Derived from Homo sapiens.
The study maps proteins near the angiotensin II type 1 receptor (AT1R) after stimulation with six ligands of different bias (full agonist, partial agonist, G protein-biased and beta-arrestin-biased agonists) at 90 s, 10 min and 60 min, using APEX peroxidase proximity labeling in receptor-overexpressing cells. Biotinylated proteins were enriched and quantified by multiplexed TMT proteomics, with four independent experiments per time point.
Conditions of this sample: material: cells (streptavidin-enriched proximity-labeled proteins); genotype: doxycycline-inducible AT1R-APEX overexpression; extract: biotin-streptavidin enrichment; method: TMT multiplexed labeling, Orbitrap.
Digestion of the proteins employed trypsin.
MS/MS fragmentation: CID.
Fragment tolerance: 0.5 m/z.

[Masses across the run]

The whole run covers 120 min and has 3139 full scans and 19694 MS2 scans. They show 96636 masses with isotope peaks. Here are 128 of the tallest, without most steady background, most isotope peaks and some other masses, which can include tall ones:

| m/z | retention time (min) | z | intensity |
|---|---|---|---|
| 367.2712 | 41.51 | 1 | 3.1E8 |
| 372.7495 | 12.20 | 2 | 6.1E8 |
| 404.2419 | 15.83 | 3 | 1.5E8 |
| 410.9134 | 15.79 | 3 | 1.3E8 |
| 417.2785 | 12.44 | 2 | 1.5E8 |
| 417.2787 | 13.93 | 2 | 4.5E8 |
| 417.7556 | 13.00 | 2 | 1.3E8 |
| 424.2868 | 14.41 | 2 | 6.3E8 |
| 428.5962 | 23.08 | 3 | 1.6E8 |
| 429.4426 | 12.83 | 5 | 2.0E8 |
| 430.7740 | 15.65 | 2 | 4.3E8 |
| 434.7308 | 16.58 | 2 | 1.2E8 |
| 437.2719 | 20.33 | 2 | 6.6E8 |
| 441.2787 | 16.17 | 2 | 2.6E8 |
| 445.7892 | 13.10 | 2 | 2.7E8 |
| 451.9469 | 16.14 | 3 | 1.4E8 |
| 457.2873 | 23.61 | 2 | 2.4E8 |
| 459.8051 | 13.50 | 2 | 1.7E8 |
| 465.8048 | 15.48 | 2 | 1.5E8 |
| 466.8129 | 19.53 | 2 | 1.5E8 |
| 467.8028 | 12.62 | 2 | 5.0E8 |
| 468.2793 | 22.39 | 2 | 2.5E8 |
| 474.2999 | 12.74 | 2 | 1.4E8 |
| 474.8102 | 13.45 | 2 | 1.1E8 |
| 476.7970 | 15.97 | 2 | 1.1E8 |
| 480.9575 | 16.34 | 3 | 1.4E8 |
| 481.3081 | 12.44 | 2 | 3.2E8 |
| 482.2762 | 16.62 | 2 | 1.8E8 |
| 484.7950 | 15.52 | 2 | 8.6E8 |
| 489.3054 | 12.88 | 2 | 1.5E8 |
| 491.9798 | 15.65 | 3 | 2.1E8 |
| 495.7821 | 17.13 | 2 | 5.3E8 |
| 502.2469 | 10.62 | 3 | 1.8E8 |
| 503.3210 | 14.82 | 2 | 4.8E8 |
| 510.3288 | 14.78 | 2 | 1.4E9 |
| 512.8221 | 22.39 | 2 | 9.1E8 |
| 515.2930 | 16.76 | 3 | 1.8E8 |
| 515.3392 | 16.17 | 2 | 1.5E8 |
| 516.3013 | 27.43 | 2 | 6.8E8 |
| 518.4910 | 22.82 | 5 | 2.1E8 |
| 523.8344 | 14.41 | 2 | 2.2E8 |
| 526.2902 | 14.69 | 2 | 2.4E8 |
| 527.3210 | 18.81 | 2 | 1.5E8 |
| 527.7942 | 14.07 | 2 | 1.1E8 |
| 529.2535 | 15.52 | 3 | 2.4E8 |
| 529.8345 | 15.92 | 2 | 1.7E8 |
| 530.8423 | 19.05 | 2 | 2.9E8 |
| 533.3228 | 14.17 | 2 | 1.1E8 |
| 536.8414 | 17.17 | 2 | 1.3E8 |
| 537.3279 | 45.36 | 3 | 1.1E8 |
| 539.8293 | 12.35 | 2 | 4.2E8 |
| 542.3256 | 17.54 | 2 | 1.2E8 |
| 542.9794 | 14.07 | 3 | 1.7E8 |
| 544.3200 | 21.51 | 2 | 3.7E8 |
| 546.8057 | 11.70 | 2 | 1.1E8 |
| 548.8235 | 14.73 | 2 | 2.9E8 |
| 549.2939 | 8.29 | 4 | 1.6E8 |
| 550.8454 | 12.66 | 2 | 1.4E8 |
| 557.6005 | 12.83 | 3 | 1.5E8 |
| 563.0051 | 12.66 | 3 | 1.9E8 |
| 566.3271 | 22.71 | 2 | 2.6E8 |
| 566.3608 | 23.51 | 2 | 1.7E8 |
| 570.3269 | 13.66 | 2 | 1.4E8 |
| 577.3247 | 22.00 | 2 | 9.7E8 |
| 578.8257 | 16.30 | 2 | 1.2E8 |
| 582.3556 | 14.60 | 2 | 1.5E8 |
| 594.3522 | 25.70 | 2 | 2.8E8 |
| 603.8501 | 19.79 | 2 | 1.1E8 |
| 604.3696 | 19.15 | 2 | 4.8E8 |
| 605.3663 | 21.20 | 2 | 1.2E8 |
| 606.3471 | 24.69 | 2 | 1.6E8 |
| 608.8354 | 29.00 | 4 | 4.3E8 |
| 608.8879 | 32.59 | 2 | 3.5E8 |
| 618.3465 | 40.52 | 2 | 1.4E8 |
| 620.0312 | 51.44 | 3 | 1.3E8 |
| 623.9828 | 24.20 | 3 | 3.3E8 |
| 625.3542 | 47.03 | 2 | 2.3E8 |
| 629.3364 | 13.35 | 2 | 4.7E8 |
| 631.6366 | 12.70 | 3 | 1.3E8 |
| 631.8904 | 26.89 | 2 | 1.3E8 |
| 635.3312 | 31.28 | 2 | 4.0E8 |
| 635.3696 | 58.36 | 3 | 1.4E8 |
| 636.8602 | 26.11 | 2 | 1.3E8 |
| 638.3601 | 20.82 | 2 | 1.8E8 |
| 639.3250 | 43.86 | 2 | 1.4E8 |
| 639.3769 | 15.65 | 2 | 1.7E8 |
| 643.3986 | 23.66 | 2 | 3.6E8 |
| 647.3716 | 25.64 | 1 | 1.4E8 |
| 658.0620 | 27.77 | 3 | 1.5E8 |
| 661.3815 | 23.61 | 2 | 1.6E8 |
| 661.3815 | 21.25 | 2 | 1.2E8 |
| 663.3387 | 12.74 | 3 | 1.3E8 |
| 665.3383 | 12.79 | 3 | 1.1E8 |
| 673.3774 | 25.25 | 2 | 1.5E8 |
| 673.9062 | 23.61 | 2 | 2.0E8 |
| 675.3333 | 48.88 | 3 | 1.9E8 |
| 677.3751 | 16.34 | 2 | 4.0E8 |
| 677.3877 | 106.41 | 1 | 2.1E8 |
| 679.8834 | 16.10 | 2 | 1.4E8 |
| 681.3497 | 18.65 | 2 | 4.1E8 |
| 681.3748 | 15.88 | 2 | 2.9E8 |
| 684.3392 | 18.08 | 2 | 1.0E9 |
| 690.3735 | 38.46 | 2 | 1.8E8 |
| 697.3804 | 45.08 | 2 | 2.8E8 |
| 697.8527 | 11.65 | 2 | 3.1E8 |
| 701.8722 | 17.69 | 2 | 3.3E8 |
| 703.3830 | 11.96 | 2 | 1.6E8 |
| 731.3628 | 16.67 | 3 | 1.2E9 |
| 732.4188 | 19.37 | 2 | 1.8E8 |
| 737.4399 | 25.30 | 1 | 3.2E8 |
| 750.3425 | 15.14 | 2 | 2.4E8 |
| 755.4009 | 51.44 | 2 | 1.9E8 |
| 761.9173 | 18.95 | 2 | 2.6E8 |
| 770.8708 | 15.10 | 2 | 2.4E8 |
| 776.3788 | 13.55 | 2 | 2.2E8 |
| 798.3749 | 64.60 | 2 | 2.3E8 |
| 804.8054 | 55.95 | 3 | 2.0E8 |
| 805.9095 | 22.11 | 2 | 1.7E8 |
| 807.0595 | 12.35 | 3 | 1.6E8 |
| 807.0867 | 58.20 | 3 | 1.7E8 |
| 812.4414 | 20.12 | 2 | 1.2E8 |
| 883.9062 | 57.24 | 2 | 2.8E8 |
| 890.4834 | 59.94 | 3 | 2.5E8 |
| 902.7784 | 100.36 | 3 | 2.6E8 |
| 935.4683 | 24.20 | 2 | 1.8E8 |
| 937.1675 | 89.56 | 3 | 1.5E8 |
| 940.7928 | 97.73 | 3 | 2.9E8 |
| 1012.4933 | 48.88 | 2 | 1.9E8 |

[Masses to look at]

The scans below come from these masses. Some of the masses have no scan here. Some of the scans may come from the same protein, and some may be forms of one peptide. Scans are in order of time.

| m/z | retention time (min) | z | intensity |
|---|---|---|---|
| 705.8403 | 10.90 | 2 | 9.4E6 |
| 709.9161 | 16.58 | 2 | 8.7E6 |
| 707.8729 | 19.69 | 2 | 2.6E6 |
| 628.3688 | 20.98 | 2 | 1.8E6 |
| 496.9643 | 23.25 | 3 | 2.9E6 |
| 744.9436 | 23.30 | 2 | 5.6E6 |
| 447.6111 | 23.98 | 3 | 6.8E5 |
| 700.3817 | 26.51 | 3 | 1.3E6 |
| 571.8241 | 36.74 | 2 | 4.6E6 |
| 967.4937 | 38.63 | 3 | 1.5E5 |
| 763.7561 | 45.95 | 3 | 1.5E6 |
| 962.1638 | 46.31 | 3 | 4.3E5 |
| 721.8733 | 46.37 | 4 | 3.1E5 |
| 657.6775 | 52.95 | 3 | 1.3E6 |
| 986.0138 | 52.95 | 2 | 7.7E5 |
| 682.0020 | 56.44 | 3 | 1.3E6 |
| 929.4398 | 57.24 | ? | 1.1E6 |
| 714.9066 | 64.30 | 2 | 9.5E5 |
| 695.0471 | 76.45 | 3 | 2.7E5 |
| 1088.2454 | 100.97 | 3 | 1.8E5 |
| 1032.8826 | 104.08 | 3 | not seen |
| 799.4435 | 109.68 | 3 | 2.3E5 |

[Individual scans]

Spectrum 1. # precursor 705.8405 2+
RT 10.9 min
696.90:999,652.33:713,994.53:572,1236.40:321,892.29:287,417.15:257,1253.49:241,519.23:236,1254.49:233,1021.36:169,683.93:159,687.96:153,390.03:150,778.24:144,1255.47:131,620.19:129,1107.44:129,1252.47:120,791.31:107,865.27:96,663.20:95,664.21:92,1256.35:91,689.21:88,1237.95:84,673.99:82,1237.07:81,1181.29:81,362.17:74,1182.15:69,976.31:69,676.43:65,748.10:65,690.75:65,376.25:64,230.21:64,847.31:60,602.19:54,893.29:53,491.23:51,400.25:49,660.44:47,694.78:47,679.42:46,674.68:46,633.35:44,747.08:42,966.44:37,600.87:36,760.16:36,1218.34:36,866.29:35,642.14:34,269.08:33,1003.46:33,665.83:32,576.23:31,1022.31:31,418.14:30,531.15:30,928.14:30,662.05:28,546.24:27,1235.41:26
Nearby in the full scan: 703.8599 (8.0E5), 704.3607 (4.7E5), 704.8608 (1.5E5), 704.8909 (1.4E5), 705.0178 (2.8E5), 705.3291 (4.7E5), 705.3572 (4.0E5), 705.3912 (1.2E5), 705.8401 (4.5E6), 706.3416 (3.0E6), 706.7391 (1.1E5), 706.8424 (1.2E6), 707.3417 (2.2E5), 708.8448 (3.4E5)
Peak annotations:
696.90: prec-H2O(2+)
994.53: b7
1236.40: b9
892.29: y8
417.15: y3
519.23: b2
1021.36: y9
390.03: b1
778.24: b5
620.19: b3
1107.44: b8
791.31: y7
865.27: b6
362.17: a1
976.31: b7-H2O
847.31: b6-H2O
602.19: b3-H2O
893.29: y8 M+1
491.23: a2
633.35: y5
760.16: b5-H2O
866.29: b6 M+1
1003.46: y9-H2O
1022.31: y9 M+1
418.14: y3 M+1
546.24: y4
Leading candidate: [+229.1629]-C[+57.0215]ETSASELER [0.99]
Protein: Reduced folate transporter (SLC19A1, P41440)

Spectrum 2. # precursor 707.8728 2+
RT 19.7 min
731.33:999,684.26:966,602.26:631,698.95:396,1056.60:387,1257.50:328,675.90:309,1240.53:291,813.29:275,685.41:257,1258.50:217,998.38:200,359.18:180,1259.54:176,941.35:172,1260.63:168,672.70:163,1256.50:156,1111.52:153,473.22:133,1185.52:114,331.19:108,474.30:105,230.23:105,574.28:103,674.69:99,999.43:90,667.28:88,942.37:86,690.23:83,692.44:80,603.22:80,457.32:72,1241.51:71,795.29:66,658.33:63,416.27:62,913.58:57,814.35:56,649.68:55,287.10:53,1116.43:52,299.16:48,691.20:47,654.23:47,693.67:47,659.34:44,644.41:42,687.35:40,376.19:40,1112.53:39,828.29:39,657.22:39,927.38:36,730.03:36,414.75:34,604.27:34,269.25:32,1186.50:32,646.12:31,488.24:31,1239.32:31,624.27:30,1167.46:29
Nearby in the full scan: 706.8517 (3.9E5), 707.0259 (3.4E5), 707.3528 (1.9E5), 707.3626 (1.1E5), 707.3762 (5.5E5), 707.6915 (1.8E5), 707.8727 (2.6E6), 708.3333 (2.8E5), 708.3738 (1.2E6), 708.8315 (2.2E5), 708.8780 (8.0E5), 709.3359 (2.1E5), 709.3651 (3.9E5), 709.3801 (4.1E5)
Peak annotations:
731.33: b5
684.26: y6
602.26: b4
698.95: prec-H2O(2+)
1056.60: y10
1240.53: b10
813.29: y7
685.41: y6 M+1
998.38: b8
359.18: b1
941.35: b7
1111.52: b9
473.22: b3
331.19: a1
574.28: a4
667.28: y6-NH3
603.22: b4 M+1
457.32: y4-NH3
1241.51: b10 M+1
795.29: y7-H2O
416.27: b2
814.35: y7 M+1
287.10: y2-NH3
1112.53: b9 M+1
828.29: b6
Leading candidate: [+229.1629]-EGGEEPLGIER [0.99]
Protein: Paralemmin-3 (PALM3, A6NDB9)

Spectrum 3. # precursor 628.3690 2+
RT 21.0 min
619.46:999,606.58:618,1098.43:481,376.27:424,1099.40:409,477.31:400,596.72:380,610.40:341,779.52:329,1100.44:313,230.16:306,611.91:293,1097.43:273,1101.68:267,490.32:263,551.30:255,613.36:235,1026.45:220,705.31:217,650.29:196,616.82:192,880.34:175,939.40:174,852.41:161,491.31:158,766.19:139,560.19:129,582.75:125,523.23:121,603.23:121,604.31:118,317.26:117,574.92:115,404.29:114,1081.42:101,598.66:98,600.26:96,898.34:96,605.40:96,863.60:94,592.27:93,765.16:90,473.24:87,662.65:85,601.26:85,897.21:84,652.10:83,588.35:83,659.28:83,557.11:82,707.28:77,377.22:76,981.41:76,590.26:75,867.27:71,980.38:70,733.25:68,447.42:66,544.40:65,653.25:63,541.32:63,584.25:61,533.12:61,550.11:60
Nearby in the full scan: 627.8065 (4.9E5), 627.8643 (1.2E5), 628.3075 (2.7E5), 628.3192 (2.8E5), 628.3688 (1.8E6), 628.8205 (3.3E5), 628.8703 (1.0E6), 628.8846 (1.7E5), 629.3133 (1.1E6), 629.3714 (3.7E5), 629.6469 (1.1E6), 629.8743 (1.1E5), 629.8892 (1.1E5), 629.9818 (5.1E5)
Peak annotations:
619.46: prec-H2O(2+)
606.58: y3
376.27: y1 or a2
477.31: y2
779.52: b5
551.30: b3
705.31: y4
650.29: b4
880.34: b6
939.40: y6
852.41: y5
523.23: a3
317.26: b1
404.29: b2
588.35: y3-H2O
533.12: b3-H2O
Leading candidate: [+229.1629]-SSFVETK[+229.1629] [0.99]
Protein: 1-phosphatidylinositol 4,5-bisphosphate phosphodiesterase beta-3 (PLCB3, Q01970) (or a close relative)

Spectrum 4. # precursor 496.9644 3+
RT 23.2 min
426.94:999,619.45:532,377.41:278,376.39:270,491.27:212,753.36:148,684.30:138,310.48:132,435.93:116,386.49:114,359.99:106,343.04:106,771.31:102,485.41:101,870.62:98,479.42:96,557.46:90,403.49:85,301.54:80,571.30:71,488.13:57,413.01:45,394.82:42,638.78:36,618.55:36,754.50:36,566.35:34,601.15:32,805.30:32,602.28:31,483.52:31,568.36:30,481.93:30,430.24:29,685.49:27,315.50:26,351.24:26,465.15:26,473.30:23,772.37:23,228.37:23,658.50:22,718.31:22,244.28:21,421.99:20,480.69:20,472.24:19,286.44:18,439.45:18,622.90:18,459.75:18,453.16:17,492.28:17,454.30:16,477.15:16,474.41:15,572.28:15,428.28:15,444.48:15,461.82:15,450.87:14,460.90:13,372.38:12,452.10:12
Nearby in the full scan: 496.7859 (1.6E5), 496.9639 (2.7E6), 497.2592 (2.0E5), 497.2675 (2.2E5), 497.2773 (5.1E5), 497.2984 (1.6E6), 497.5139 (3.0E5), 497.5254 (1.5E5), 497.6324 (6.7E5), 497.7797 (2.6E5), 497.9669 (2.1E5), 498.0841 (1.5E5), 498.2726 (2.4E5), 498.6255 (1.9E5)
Peak annotations:
426.94: b7-H2O(2+)
619.45: y3
377.41: b6-H2O(2+)
376.39: y1
684.30: b5
310.48: y3(2+)
435.93: b7(2+)
386.49: b6(2+)
359.99: y4(2+)
343.04: b5(2+)
771.31: b6
870.62: b7
557.46: b9(2+)
403.49: y5(2+)
571.30: b4
685.49: b5 M+1
473.30: y2-H2O
772.37: b6 M+1
718.31: y4
572.28: b4 M+1
Leading candidate: [+229.1629]-AAQALSVQDK[+229.1629] [0.99]
Protein: Reduced folate transporter (SLC19A1, P41440)

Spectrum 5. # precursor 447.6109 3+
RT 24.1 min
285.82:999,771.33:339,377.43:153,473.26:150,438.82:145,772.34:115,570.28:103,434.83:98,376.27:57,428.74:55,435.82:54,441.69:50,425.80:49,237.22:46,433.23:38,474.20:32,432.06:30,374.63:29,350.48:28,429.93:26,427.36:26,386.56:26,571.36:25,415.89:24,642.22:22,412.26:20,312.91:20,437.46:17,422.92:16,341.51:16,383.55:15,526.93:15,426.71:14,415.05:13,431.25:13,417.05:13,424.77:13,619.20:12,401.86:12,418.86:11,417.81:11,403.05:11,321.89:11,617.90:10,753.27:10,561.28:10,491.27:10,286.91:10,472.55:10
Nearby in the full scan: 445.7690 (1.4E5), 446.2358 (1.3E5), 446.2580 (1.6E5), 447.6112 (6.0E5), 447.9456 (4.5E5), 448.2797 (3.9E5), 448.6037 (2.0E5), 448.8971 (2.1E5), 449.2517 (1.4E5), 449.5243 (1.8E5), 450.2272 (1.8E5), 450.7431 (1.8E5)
Peak annotations:
285.82: y3(2+)
771.33: b5
377.43: b5-H2O(2+)
473.26: y2
772.34: b5 M+1
570.28: y3
434.83: b6(2+)
376.27: y1
425.80: b6-H2O(2+)
237.22: y2(2+)
571.36: y3 M+1
642.22: b4
Leading candidate: [+229.1629]-ITPTEPPK[+229.1629] [0.95]
Protein: Intersectin-1 (ITSN1, Q15811)

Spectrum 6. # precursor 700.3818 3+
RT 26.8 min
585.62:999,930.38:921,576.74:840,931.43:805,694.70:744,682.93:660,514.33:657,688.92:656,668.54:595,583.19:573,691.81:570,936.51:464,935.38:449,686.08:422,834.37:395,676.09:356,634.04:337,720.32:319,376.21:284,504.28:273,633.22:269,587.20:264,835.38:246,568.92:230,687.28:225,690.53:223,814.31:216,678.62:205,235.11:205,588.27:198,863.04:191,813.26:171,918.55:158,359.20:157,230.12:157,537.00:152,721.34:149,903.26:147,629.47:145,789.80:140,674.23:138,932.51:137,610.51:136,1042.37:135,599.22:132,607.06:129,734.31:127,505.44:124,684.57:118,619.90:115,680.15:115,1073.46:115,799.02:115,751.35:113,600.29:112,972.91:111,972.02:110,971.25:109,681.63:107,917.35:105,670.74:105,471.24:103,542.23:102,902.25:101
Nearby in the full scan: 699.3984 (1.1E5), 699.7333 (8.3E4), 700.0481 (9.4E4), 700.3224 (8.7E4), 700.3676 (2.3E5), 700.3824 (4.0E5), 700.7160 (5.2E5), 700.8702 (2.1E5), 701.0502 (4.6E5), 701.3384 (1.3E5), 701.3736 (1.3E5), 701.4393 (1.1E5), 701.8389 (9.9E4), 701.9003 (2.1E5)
Peak annotations:
585.62: y8(2+)
930.38: b6
514.33: b7(2+)
583.19: b8(2+)
935.38: y6
834.37: y5
720.32: y4
376.21: y1
504.28: y2
633.22: y3 or b9(2+)
835.38: y5 M+1
690.53: b10(2+)
359.20: y1-NH3
537.00: y7(2+)
721.34: y4 M+1
599.22: b3
734.31: b11(2+)
505.44: y2 M+1
917.35: y6-H2O
471.24: b2
Leading candidate: [+229.1629]-QIQSPFPHTNSEQK[+229.1629] [0.99]
Protein: Protein shisa-2 homolog (SHISA2, Q6UWI4)

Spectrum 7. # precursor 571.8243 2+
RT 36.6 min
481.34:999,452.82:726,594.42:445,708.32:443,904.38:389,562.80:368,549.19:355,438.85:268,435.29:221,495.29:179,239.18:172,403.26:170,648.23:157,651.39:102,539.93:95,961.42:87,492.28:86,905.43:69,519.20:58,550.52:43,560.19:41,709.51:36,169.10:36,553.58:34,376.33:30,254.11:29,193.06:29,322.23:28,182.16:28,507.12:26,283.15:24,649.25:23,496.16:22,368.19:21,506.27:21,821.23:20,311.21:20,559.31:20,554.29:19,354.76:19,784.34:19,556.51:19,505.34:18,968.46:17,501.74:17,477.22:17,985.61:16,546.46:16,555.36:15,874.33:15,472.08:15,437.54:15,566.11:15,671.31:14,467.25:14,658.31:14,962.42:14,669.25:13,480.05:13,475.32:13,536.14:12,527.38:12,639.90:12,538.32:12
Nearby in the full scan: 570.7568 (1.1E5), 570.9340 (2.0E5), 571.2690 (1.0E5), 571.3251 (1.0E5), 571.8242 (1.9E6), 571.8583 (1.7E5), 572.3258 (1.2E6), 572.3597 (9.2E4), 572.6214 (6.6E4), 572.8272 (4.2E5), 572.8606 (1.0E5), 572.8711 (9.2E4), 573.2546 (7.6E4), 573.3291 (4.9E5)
Peak annotations:
594.42: b4
708.32: b6
904.38: b8
562.80: prec-H2O(2+)
549.19: y6
435.29: y4
495.29: b3
239.18: y2
648.23: y7
651.39: b5
961.42: b9
492.28: y5
905.43: b8 M+1
709.51: b6 M+1
182.16: y1
649.25: y7 M+1
496.16: b3 M+1
962.42: b9 M+1
Leading candidate: [+229.1629]-PPAVGGPVGY [0.99]
Protein: Monocarboxylate transporter 1 (SLC16A1, P53985)

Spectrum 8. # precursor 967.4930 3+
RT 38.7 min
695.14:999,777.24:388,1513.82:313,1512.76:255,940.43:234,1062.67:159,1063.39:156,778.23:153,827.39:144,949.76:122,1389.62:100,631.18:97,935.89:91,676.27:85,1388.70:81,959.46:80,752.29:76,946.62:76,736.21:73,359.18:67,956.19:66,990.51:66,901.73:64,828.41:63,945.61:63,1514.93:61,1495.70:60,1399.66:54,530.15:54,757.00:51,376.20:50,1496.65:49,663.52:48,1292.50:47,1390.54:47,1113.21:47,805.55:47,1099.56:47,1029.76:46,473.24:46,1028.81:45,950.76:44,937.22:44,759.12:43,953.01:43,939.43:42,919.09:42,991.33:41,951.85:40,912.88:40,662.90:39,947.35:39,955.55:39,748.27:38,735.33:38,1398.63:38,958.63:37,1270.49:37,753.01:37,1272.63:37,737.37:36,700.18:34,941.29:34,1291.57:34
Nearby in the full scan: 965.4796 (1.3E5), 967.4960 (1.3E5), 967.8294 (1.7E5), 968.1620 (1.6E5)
Peak annotations:
695.14: y11(2+)
777.24: b5
1512.76: b13
1062.67: y19(2+)
778.23: b5 M+1
827.39: y6
631.18: y4
676.27: b4
1388.70: y11
990.51: y7
828.41: y6 M+1
757.00: b13(2+)
376.20: y1
1113.21: y20(2+)
1099.56: b9
473.24: y2
991.33: y7 M+1
1398.63: b12
1270.49: b11
1291.57: y10
Leading candidate: [+229.1629]-EPGYTPPGAGNQNPPGM[+15.9949]YPVTGPK[+229.1629] [0.98]
Protein: Lipoma-preferred partner (LPP, Q93052)

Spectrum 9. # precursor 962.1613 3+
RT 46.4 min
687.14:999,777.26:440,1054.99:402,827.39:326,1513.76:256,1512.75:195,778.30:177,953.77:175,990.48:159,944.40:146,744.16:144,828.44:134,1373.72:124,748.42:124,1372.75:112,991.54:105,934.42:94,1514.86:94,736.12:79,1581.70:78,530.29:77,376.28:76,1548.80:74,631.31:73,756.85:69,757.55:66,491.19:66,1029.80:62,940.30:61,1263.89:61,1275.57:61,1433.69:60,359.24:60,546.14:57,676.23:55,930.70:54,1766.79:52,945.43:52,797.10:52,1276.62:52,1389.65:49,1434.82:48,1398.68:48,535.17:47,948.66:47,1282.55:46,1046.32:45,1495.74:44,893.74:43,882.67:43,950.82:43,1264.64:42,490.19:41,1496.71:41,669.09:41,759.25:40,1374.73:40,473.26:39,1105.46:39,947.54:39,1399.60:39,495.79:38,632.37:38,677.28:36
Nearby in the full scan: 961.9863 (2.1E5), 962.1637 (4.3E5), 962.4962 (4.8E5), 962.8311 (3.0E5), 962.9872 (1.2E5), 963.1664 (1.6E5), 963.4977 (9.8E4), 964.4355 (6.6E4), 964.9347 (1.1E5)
Relative to scan 8, the neutral mass is about 16.00 Da lighter. Shared peaks include that scan's b12, b13, b13(2+), y1, y2, y4, y6 and y7. Moved by the same mass, divided by the ion's charge: that scan's y10 to 1275.57, y11 to 1372.75, y11(2+) to 687.14, y19(2+) to 1054.99.
Peak annotations:
687.14: y11(2+)
777.26: b5
1054.99: y19(2+)
827.39: y6
1512.75: b13
778.30: b5 M+1
990.48: y7
744.16: y12(2+)
828.44: y6 M+1
1372.75: y11
991.54: y7 M+1
530.29: y3
376.28: y1
631.31: y4
756.85: b13(2+)
1263.89: y23(2+)
1275.57: y10
676.23: b4
1276.62: y10 M+1
1398.68: b12
893.74: y15(2+)
882.67: b16(2+)
759.25: b5-H2O
473.26: y2
1399.60: b12 M+1
495.79: y7(2+)
632.37: y4 M+1
Leading candidate: [+229.1629]-EPGYTPPGAGNQNPPGMYPVTGPK[+229.1629] [0.99]
Protein: Lipoma-preferred partner (LPP, Q93052)

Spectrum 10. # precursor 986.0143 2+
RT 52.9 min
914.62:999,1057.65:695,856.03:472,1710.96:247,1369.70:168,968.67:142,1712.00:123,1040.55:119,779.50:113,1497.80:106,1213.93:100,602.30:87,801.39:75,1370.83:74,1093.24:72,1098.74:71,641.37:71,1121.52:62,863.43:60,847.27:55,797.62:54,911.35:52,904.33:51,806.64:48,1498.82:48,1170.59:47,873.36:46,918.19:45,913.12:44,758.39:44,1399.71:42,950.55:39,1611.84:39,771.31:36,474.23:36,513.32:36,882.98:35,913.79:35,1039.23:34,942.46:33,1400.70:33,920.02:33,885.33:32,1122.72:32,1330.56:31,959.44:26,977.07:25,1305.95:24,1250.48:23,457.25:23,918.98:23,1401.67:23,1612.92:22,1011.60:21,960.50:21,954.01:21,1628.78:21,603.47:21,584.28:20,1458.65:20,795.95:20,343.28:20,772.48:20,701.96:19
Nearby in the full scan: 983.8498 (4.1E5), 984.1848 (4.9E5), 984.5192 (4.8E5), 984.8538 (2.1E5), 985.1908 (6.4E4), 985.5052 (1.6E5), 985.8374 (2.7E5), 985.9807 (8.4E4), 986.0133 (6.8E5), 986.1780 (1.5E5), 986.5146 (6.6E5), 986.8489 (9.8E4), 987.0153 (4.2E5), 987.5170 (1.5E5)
Peak annotations:
914.62: b6
1057.65: y10
1710.96: b14
1369.70: b11
1712.00: b14 M+1
1040.55: y10-NH3
1497.80: b12
1213.93: b9
602.30: y5
801.39: b5
1370.83: b11 M+1
1098.74: b8
641.37: b4
1498.82: b12 M+1
1170.59: y11
873.36: y8
758.39: y7
474.23: y4
513.32: b3
942.46: y9-H2O
1330.56: y12
977.07: prec-H2O(2+)
457.25: y4-NH3
1011.60: b7
1628.78: y15
603.47: y5 M+1
584.28: y5-H2O
1458.65: y13
Leading candidate: [+229.1629]-LGLQC[+57.0215]LPSDGVQNVNQ [0.99]
Protein: Reduced folate transporter (SLC19A1, P41440)

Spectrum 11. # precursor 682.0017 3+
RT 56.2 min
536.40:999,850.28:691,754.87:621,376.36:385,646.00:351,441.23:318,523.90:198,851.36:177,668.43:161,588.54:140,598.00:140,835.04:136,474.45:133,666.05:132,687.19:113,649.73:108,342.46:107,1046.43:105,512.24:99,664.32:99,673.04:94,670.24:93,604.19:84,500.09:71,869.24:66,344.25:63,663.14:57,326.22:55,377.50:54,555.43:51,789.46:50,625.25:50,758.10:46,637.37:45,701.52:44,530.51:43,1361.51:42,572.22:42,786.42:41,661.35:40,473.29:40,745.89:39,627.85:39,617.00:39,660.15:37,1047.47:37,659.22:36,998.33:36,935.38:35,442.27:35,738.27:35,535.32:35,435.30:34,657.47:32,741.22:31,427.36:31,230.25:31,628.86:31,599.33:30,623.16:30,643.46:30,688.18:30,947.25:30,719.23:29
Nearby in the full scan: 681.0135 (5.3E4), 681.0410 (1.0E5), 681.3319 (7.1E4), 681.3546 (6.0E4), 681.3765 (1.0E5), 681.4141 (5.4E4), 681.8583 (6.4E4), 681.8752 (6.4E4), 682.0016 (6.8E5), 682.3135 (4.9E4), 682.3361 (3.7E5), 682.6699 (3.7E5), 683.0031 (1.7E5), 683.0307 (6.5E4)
Peak annotations:
536.40: y2
850.28: b5
754.87: b11(2+)
376.36: y1
646.00: b9(2+)
441.23: b2
523.90: b7(2+)
851.36: b5 M+1
588.54: b8(2+)
598.00: y8(2+)
835.04: b12(2+)
474.45: b6(2+)
687.19: b4
342.46: y3(2+)
1046.43: b7
670.24: b4-NH3 or y9-H2O(2+)
869.24: y5
344.25: b1
377.50: y1 M+1
1361.51: b10
572.22: b3
745.89: b11-H2O(2+)
1047.47: b7 M+1
998.33: y6
442.27: b2 M+1
435.30: y5(2+)
688.18: b4 M+1
947.25: b6
Leading candidate: [+229.1629]-NPMDYPVEDAFC[+57.0215]K[+229.1629] [0.99]
Protein: Retinoic acid-induced protein 3 (GPRC5A, Q8NFJ5)

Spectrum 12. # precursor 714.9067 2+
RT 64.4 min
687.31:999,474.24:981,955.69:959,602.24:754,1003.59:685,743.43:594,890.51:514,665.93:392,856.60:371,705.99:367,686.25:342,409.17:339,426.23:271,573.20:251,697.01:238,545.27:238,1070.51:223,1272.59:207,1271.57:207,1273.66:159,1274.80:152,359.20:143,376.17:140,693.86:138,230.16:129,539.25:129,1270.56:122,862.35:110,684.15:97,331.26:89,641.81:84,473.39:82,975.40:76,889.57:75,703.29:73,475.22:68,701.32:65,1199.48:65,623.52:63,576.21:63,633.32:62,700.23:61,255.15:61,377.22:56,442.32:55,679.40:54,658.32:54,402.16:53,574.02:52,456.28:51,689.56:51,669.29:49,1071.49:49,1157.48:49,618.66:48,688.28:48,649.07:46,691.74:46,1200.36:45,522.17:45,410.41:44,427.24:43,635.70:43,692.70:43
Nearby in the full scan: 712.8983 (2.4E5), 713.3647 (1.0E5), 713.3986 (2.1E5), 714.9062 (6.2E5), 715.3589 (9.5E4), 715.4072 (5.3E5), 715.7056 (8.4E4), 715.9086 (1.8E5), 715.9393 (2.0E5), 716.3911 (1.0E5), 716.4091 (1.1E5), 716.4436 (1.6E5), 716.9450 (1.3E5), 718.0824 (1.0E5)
Peak annotations:
474.24: b2
955.69: y9
1003.59: b7
743.43: y7
890.51: b6
856.60: y8
705.99: prec-H2O(2+)
686.25: y6 or b4
409.17: y4-NH3
426.23: y4
573.20: b3
545.27: a3
1070.51: y10
359.20: b1
539.25: y5
331.26: a1
475.22: b2 M+1
255.15: y2-NH3
658.32: a4
574.02: b3 M+1
456.28: b2-H2O
1071.49: y10 M+1
427.24: y4 M+1
Leading candidate: [+229.1629]-EDVLGFLPGPR [0.99]
Protein: Paralemmin-3 (PALM3, A6NDB9)

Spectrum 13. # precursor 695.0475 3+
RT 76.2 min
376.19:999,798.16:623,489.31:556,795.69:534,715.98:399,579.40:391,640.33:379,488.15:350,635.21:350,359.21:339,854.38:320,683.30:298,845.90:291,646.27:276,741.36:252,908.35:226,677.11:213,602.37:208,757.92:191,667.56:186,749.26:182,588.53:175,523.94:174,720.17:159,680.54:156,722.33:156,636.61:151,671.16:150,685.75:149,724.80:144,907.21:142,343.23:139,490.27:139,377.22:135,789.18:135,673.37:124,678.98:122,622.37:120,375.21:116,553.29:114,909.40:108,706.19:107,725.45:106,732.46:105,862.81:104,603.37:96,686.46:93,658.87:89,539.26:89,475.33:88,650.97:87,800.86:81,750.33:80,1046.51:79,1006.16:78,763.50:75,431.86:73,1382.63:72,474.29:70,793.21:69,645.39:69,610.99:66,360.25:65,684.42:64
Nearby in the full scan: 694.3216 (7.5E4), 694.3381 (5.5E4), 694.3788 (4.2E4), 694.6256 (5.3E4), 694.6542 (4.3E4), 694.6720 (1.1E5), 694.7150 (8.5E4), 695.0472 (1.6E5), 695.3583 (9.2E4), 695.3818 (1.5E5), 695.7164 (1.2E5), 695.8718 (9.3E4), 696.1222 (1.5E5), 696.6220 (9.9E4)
Peak annotations:
798.16: b13(2+)
715.98: b12-H2O(2+)
579.40: b9-H2O(2+)
640.33: b4
488.15: y4
635.21: y5
359.21: y3
646.27: b10(2+)
908.35: y8
588.53: b9(2+)
523.94: b8(2+)
680.54: b11-H2O(2+)
722.33: y13(2+)
724.80: b12(2+)
343.23: b1
622.37: b4-H2O
553.29: b3
909.40: y8 M+1
706.19: y6
862.81: b14(2+)
1046.51: b8
474.29: b7(2+)
793.21: y7
360.25: y3 M+1
Leading candidate: [+229.1629]-LPLSPPLVEDSAFEPSR [0.99]
Protein: Molybdopterin synthase catalytic subunit (MOCS2, O96007)

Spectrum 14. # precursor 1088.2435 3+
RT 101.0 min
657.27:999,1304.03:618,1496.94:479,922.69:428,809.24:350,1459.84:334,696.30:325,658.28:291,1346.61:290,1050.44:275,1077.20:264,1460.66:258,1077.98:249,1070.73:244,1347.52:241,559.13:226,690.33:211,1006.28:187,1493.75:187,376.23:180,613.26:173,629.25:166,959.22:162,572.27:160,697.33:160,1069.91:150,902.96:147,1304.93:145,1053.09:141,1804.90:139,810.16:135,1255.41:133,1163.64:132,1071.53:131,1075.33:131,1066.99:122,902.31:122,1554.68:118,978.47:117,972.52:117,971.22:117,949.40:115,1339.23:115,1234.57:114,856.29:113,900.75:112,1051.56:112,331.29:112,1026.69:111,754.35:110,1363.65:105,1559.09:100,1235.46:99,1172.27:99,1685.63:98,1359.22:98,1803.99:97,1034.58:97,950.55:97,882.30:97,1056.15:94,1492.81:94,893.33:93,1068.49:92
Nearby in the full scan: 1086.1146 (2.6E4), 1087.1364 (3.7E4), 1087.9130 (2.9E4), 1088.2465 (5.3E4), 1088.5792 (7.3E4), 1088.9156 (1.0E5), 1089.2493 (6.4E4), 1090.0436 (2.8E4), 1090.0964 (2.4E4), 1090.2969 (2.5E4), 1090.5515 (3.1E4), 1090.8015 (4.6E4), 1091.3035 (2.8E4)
Peak annotations:
657.27: b4
1304.03: y24(2+)
922.69: y8
809.24: y7
1459.84: b12
696.30: y6
658.28: b4 M+1
1346.61: b11
1050.44: y9 or b18(2+)
1460.66: b12 M+1
1347.52: b11 M+1
559.13: y5
959.22: y17(2+)
697.33: y6 M+1
902.96: y16(2+)
810.16: y7 M+1
1255.41: y23(2+)
1163.64: y10
978.47: y27(3+)
1234.57: y11
331.29: b1
754.35: b5
1363.65: y12
1235.46: y11 M+1
1803.99: y16
1492.81: y13
Leading candidate: [+229.1629]-TPTQPPPEPGDLPTIEEALQIIHSAEPR [0.99]
Protein: Calmodulin-regulated spectrin-associated protein 3 (CAMSAP3, Q9P1Y5)

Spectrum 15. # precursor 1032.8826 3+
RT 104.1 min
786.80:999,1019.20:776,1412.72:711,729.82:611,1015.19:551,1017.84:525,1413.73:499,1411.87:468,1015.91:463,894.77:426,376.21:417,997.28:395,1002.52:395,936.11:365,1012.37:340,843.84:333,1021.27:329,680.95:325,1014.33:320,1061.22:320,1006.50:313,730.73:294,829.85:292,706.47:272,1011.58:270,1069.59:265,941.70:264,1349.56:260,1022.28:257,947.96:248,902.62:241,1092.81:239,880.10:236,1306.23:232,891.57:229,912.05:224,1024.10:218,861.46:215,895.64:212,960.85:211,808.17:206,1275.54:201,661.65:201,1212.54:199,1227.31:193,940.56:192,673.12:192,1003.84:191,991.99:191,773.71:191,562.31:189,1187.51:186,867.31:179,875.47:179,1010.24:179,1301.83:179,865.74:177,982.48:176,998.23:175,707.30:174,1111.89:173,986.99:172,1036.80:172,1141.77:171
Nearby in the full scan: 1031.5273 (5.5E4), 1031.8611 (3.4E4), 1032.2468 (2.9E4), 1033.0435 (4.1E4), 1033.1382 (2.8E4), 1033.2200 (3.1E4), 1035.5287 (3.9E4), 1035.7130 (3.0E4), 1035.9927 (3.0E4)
Peak annotations:
1019.20: b17(2+)
376.21: y1
912.05: b15(2+)
808.17: b13(2+)
661.65: y4
562.31: y14(3+)
1187.51: b9
875.47: y6
1010.24: b17-H2O(2+)
1111.89: b19(2+)
Leading candidate: [+229.1629]-LAVEGMLEDLINSHADVNAVDDLGK[+229.1629] [0.90]
Protein: Neurogenic locus notch homolog protein 1 (NOTCH1, P46531)

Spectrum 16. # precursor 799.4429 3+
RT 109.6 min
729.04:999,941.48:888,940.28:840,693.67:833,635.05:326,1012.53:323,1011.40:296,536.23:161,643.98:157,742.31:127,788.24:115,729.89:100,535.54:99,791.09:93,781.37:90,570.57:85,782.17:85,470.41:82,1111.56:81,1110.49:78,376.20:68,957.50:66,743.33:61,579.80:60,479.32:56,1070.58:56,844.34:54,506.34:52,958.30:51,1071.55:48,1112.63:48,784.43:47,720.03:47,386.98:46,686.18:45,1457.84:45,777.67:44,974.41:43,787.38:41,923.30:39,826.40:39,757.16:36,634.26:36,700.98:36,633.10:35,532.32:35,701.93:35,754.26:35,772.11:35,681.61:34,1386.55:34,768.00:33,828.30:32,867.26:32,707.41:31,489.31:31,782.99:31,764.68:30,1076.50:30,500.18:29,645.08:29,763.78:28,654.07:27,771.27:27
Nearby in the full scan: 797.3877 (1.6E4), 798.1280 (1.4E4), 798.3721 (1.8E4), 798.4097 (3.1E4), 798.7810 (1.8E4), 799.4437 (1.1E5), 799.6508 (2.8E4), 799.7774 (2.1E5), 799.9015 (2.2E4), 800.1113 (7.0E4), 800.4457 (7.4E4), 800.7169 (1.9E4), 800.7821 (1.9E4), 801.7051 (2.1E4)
Peak annotations:
729.04: b12(2+)
940.28: y8
693.67: b11(2+)
635.05: b10-H2O(2+)
1011.40: y9
536.23: b8(2+)
643.98: b10(2+)
742.31: y6
1111.56: b19(2+)
1110.49: y10
957.50: b7
743.33: y6 M+1
1070.58: b8
844.34: b6
1071.55: b8 M+1
686.18: b4
Leading candidate: [+229.1629]-DDLIASILSEVAPTPLDELR [0.99]
Protein: 1-phosphatidylinositol 4,5-bisphosphate phosphodiesterase beta-3 (PLCB3, Q01970)

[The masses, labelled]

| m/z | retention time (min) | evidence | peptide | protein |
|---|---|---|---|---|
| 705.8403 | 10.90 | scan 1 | [+229.1629]-C[+57.0215]ETSASELER | SLC19A1 |
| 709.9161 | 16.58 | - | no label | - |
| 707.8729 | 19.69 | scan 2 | [+229.1629]-EGGEEPLGIER | PALM3 |
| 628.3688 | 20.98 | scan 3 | [+229.1629]-SSFVETK[+229.1629] | PLCB3 (or a close relative) |
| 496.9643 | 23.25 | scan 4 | [+229.1629]-AAQALSVQDK[+229.1629] | SLC19A1 |
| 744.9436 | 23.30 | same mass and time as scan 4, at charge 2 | [+229.1629]-AAQALSVQDK[+229.1629] | SLC19A1 |
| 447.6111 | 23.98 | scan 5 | [+229.1629]-ITPTEPPK[+229.1629] | ITSN1 |
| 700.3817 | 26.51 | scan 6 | [+229.1629]-QIQSPFPHTNSEQK[+229.1629] | SHISA2 |
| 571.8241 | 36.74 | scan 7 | [+229.1629]-PPAVGGPVGY | SLC16A1 |
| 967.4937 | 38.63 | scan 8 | [+229.1629]-EPGYTPPGAGNQNPPGM[+15.9949]YPVTGPK[+229.1629] | LPP |
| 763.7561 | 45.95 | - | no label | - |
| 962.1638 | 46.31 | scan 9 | [+229.1629]-EPGYTPPGAGNQNPPGMYPVTGPK[+229.1629] | LPP |
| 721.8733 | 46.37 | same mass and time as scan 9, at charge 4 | [+229.1629]-EPGYTPPGAGNQNPPGMYPVTGPK[+229.1629] | LPP |
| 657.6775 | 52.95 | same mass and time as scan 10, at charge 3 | [+229.1629]-LGLQC[+57.0215]LPSDGVQNVNQ | SLC19A1 |
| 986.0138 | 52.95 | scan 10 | [+229.1629]-LGLQC[+57.0215]LPSDGVQNVNQ | SLC19A1 |
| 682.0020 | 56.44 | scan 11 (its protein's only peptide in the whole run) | [+229.1629]-NPMDYPVEDAFC[+57.0215]K[+229.1629] | GPRC5A (rests on one peptide) |
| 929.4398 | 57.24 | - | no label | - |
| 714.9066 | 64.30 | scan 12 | [+229.1629]-EDVLGFLPGPR | PALM3 |
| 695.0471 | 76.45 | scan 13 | [+229.1629]-LPLSPPLVEDSAFEPSR | MOCS2 |
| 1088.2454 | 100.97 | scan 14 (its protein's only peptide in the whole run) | [+229.1629]-TPTQPPPEPGDLPTIEEALQIIHSAEPR | CAMSAP3 (rests on one peptide) |
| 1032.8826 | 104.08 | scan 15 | [+229.1629]-LAVEGMLEDLINSHADVNAVDDLGK[+229.1629] | NOTCH1 |
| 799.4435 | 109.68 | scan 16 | [+229.1629]-DDLIASILSEVAPTPLDELR | PLCB3 |

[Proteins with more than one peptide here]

- Scans 1, 4 and 10: 3 peptides of Reduced folate transporter (SLC19A1, P41440). These scans cover residues 220-229, 480-489 and 576-591 of its 591 residues.
- Scans 2 and 12: 2 peptides of Paralemmin-3 (PALM3, A6NDB9). These scans cover residues 161-171 and 448-458 of its 673 residues.
- Scans 3 and 16: 2 peptides of 1-phosphatidylinositol 4,5-bisphosphate phosphodiesterase beta-3 (PLCB3, Q01970). These scans cover residues 618-624 and 939-958 of its 1234 residues. 1 of the peptides could also come from a close relative.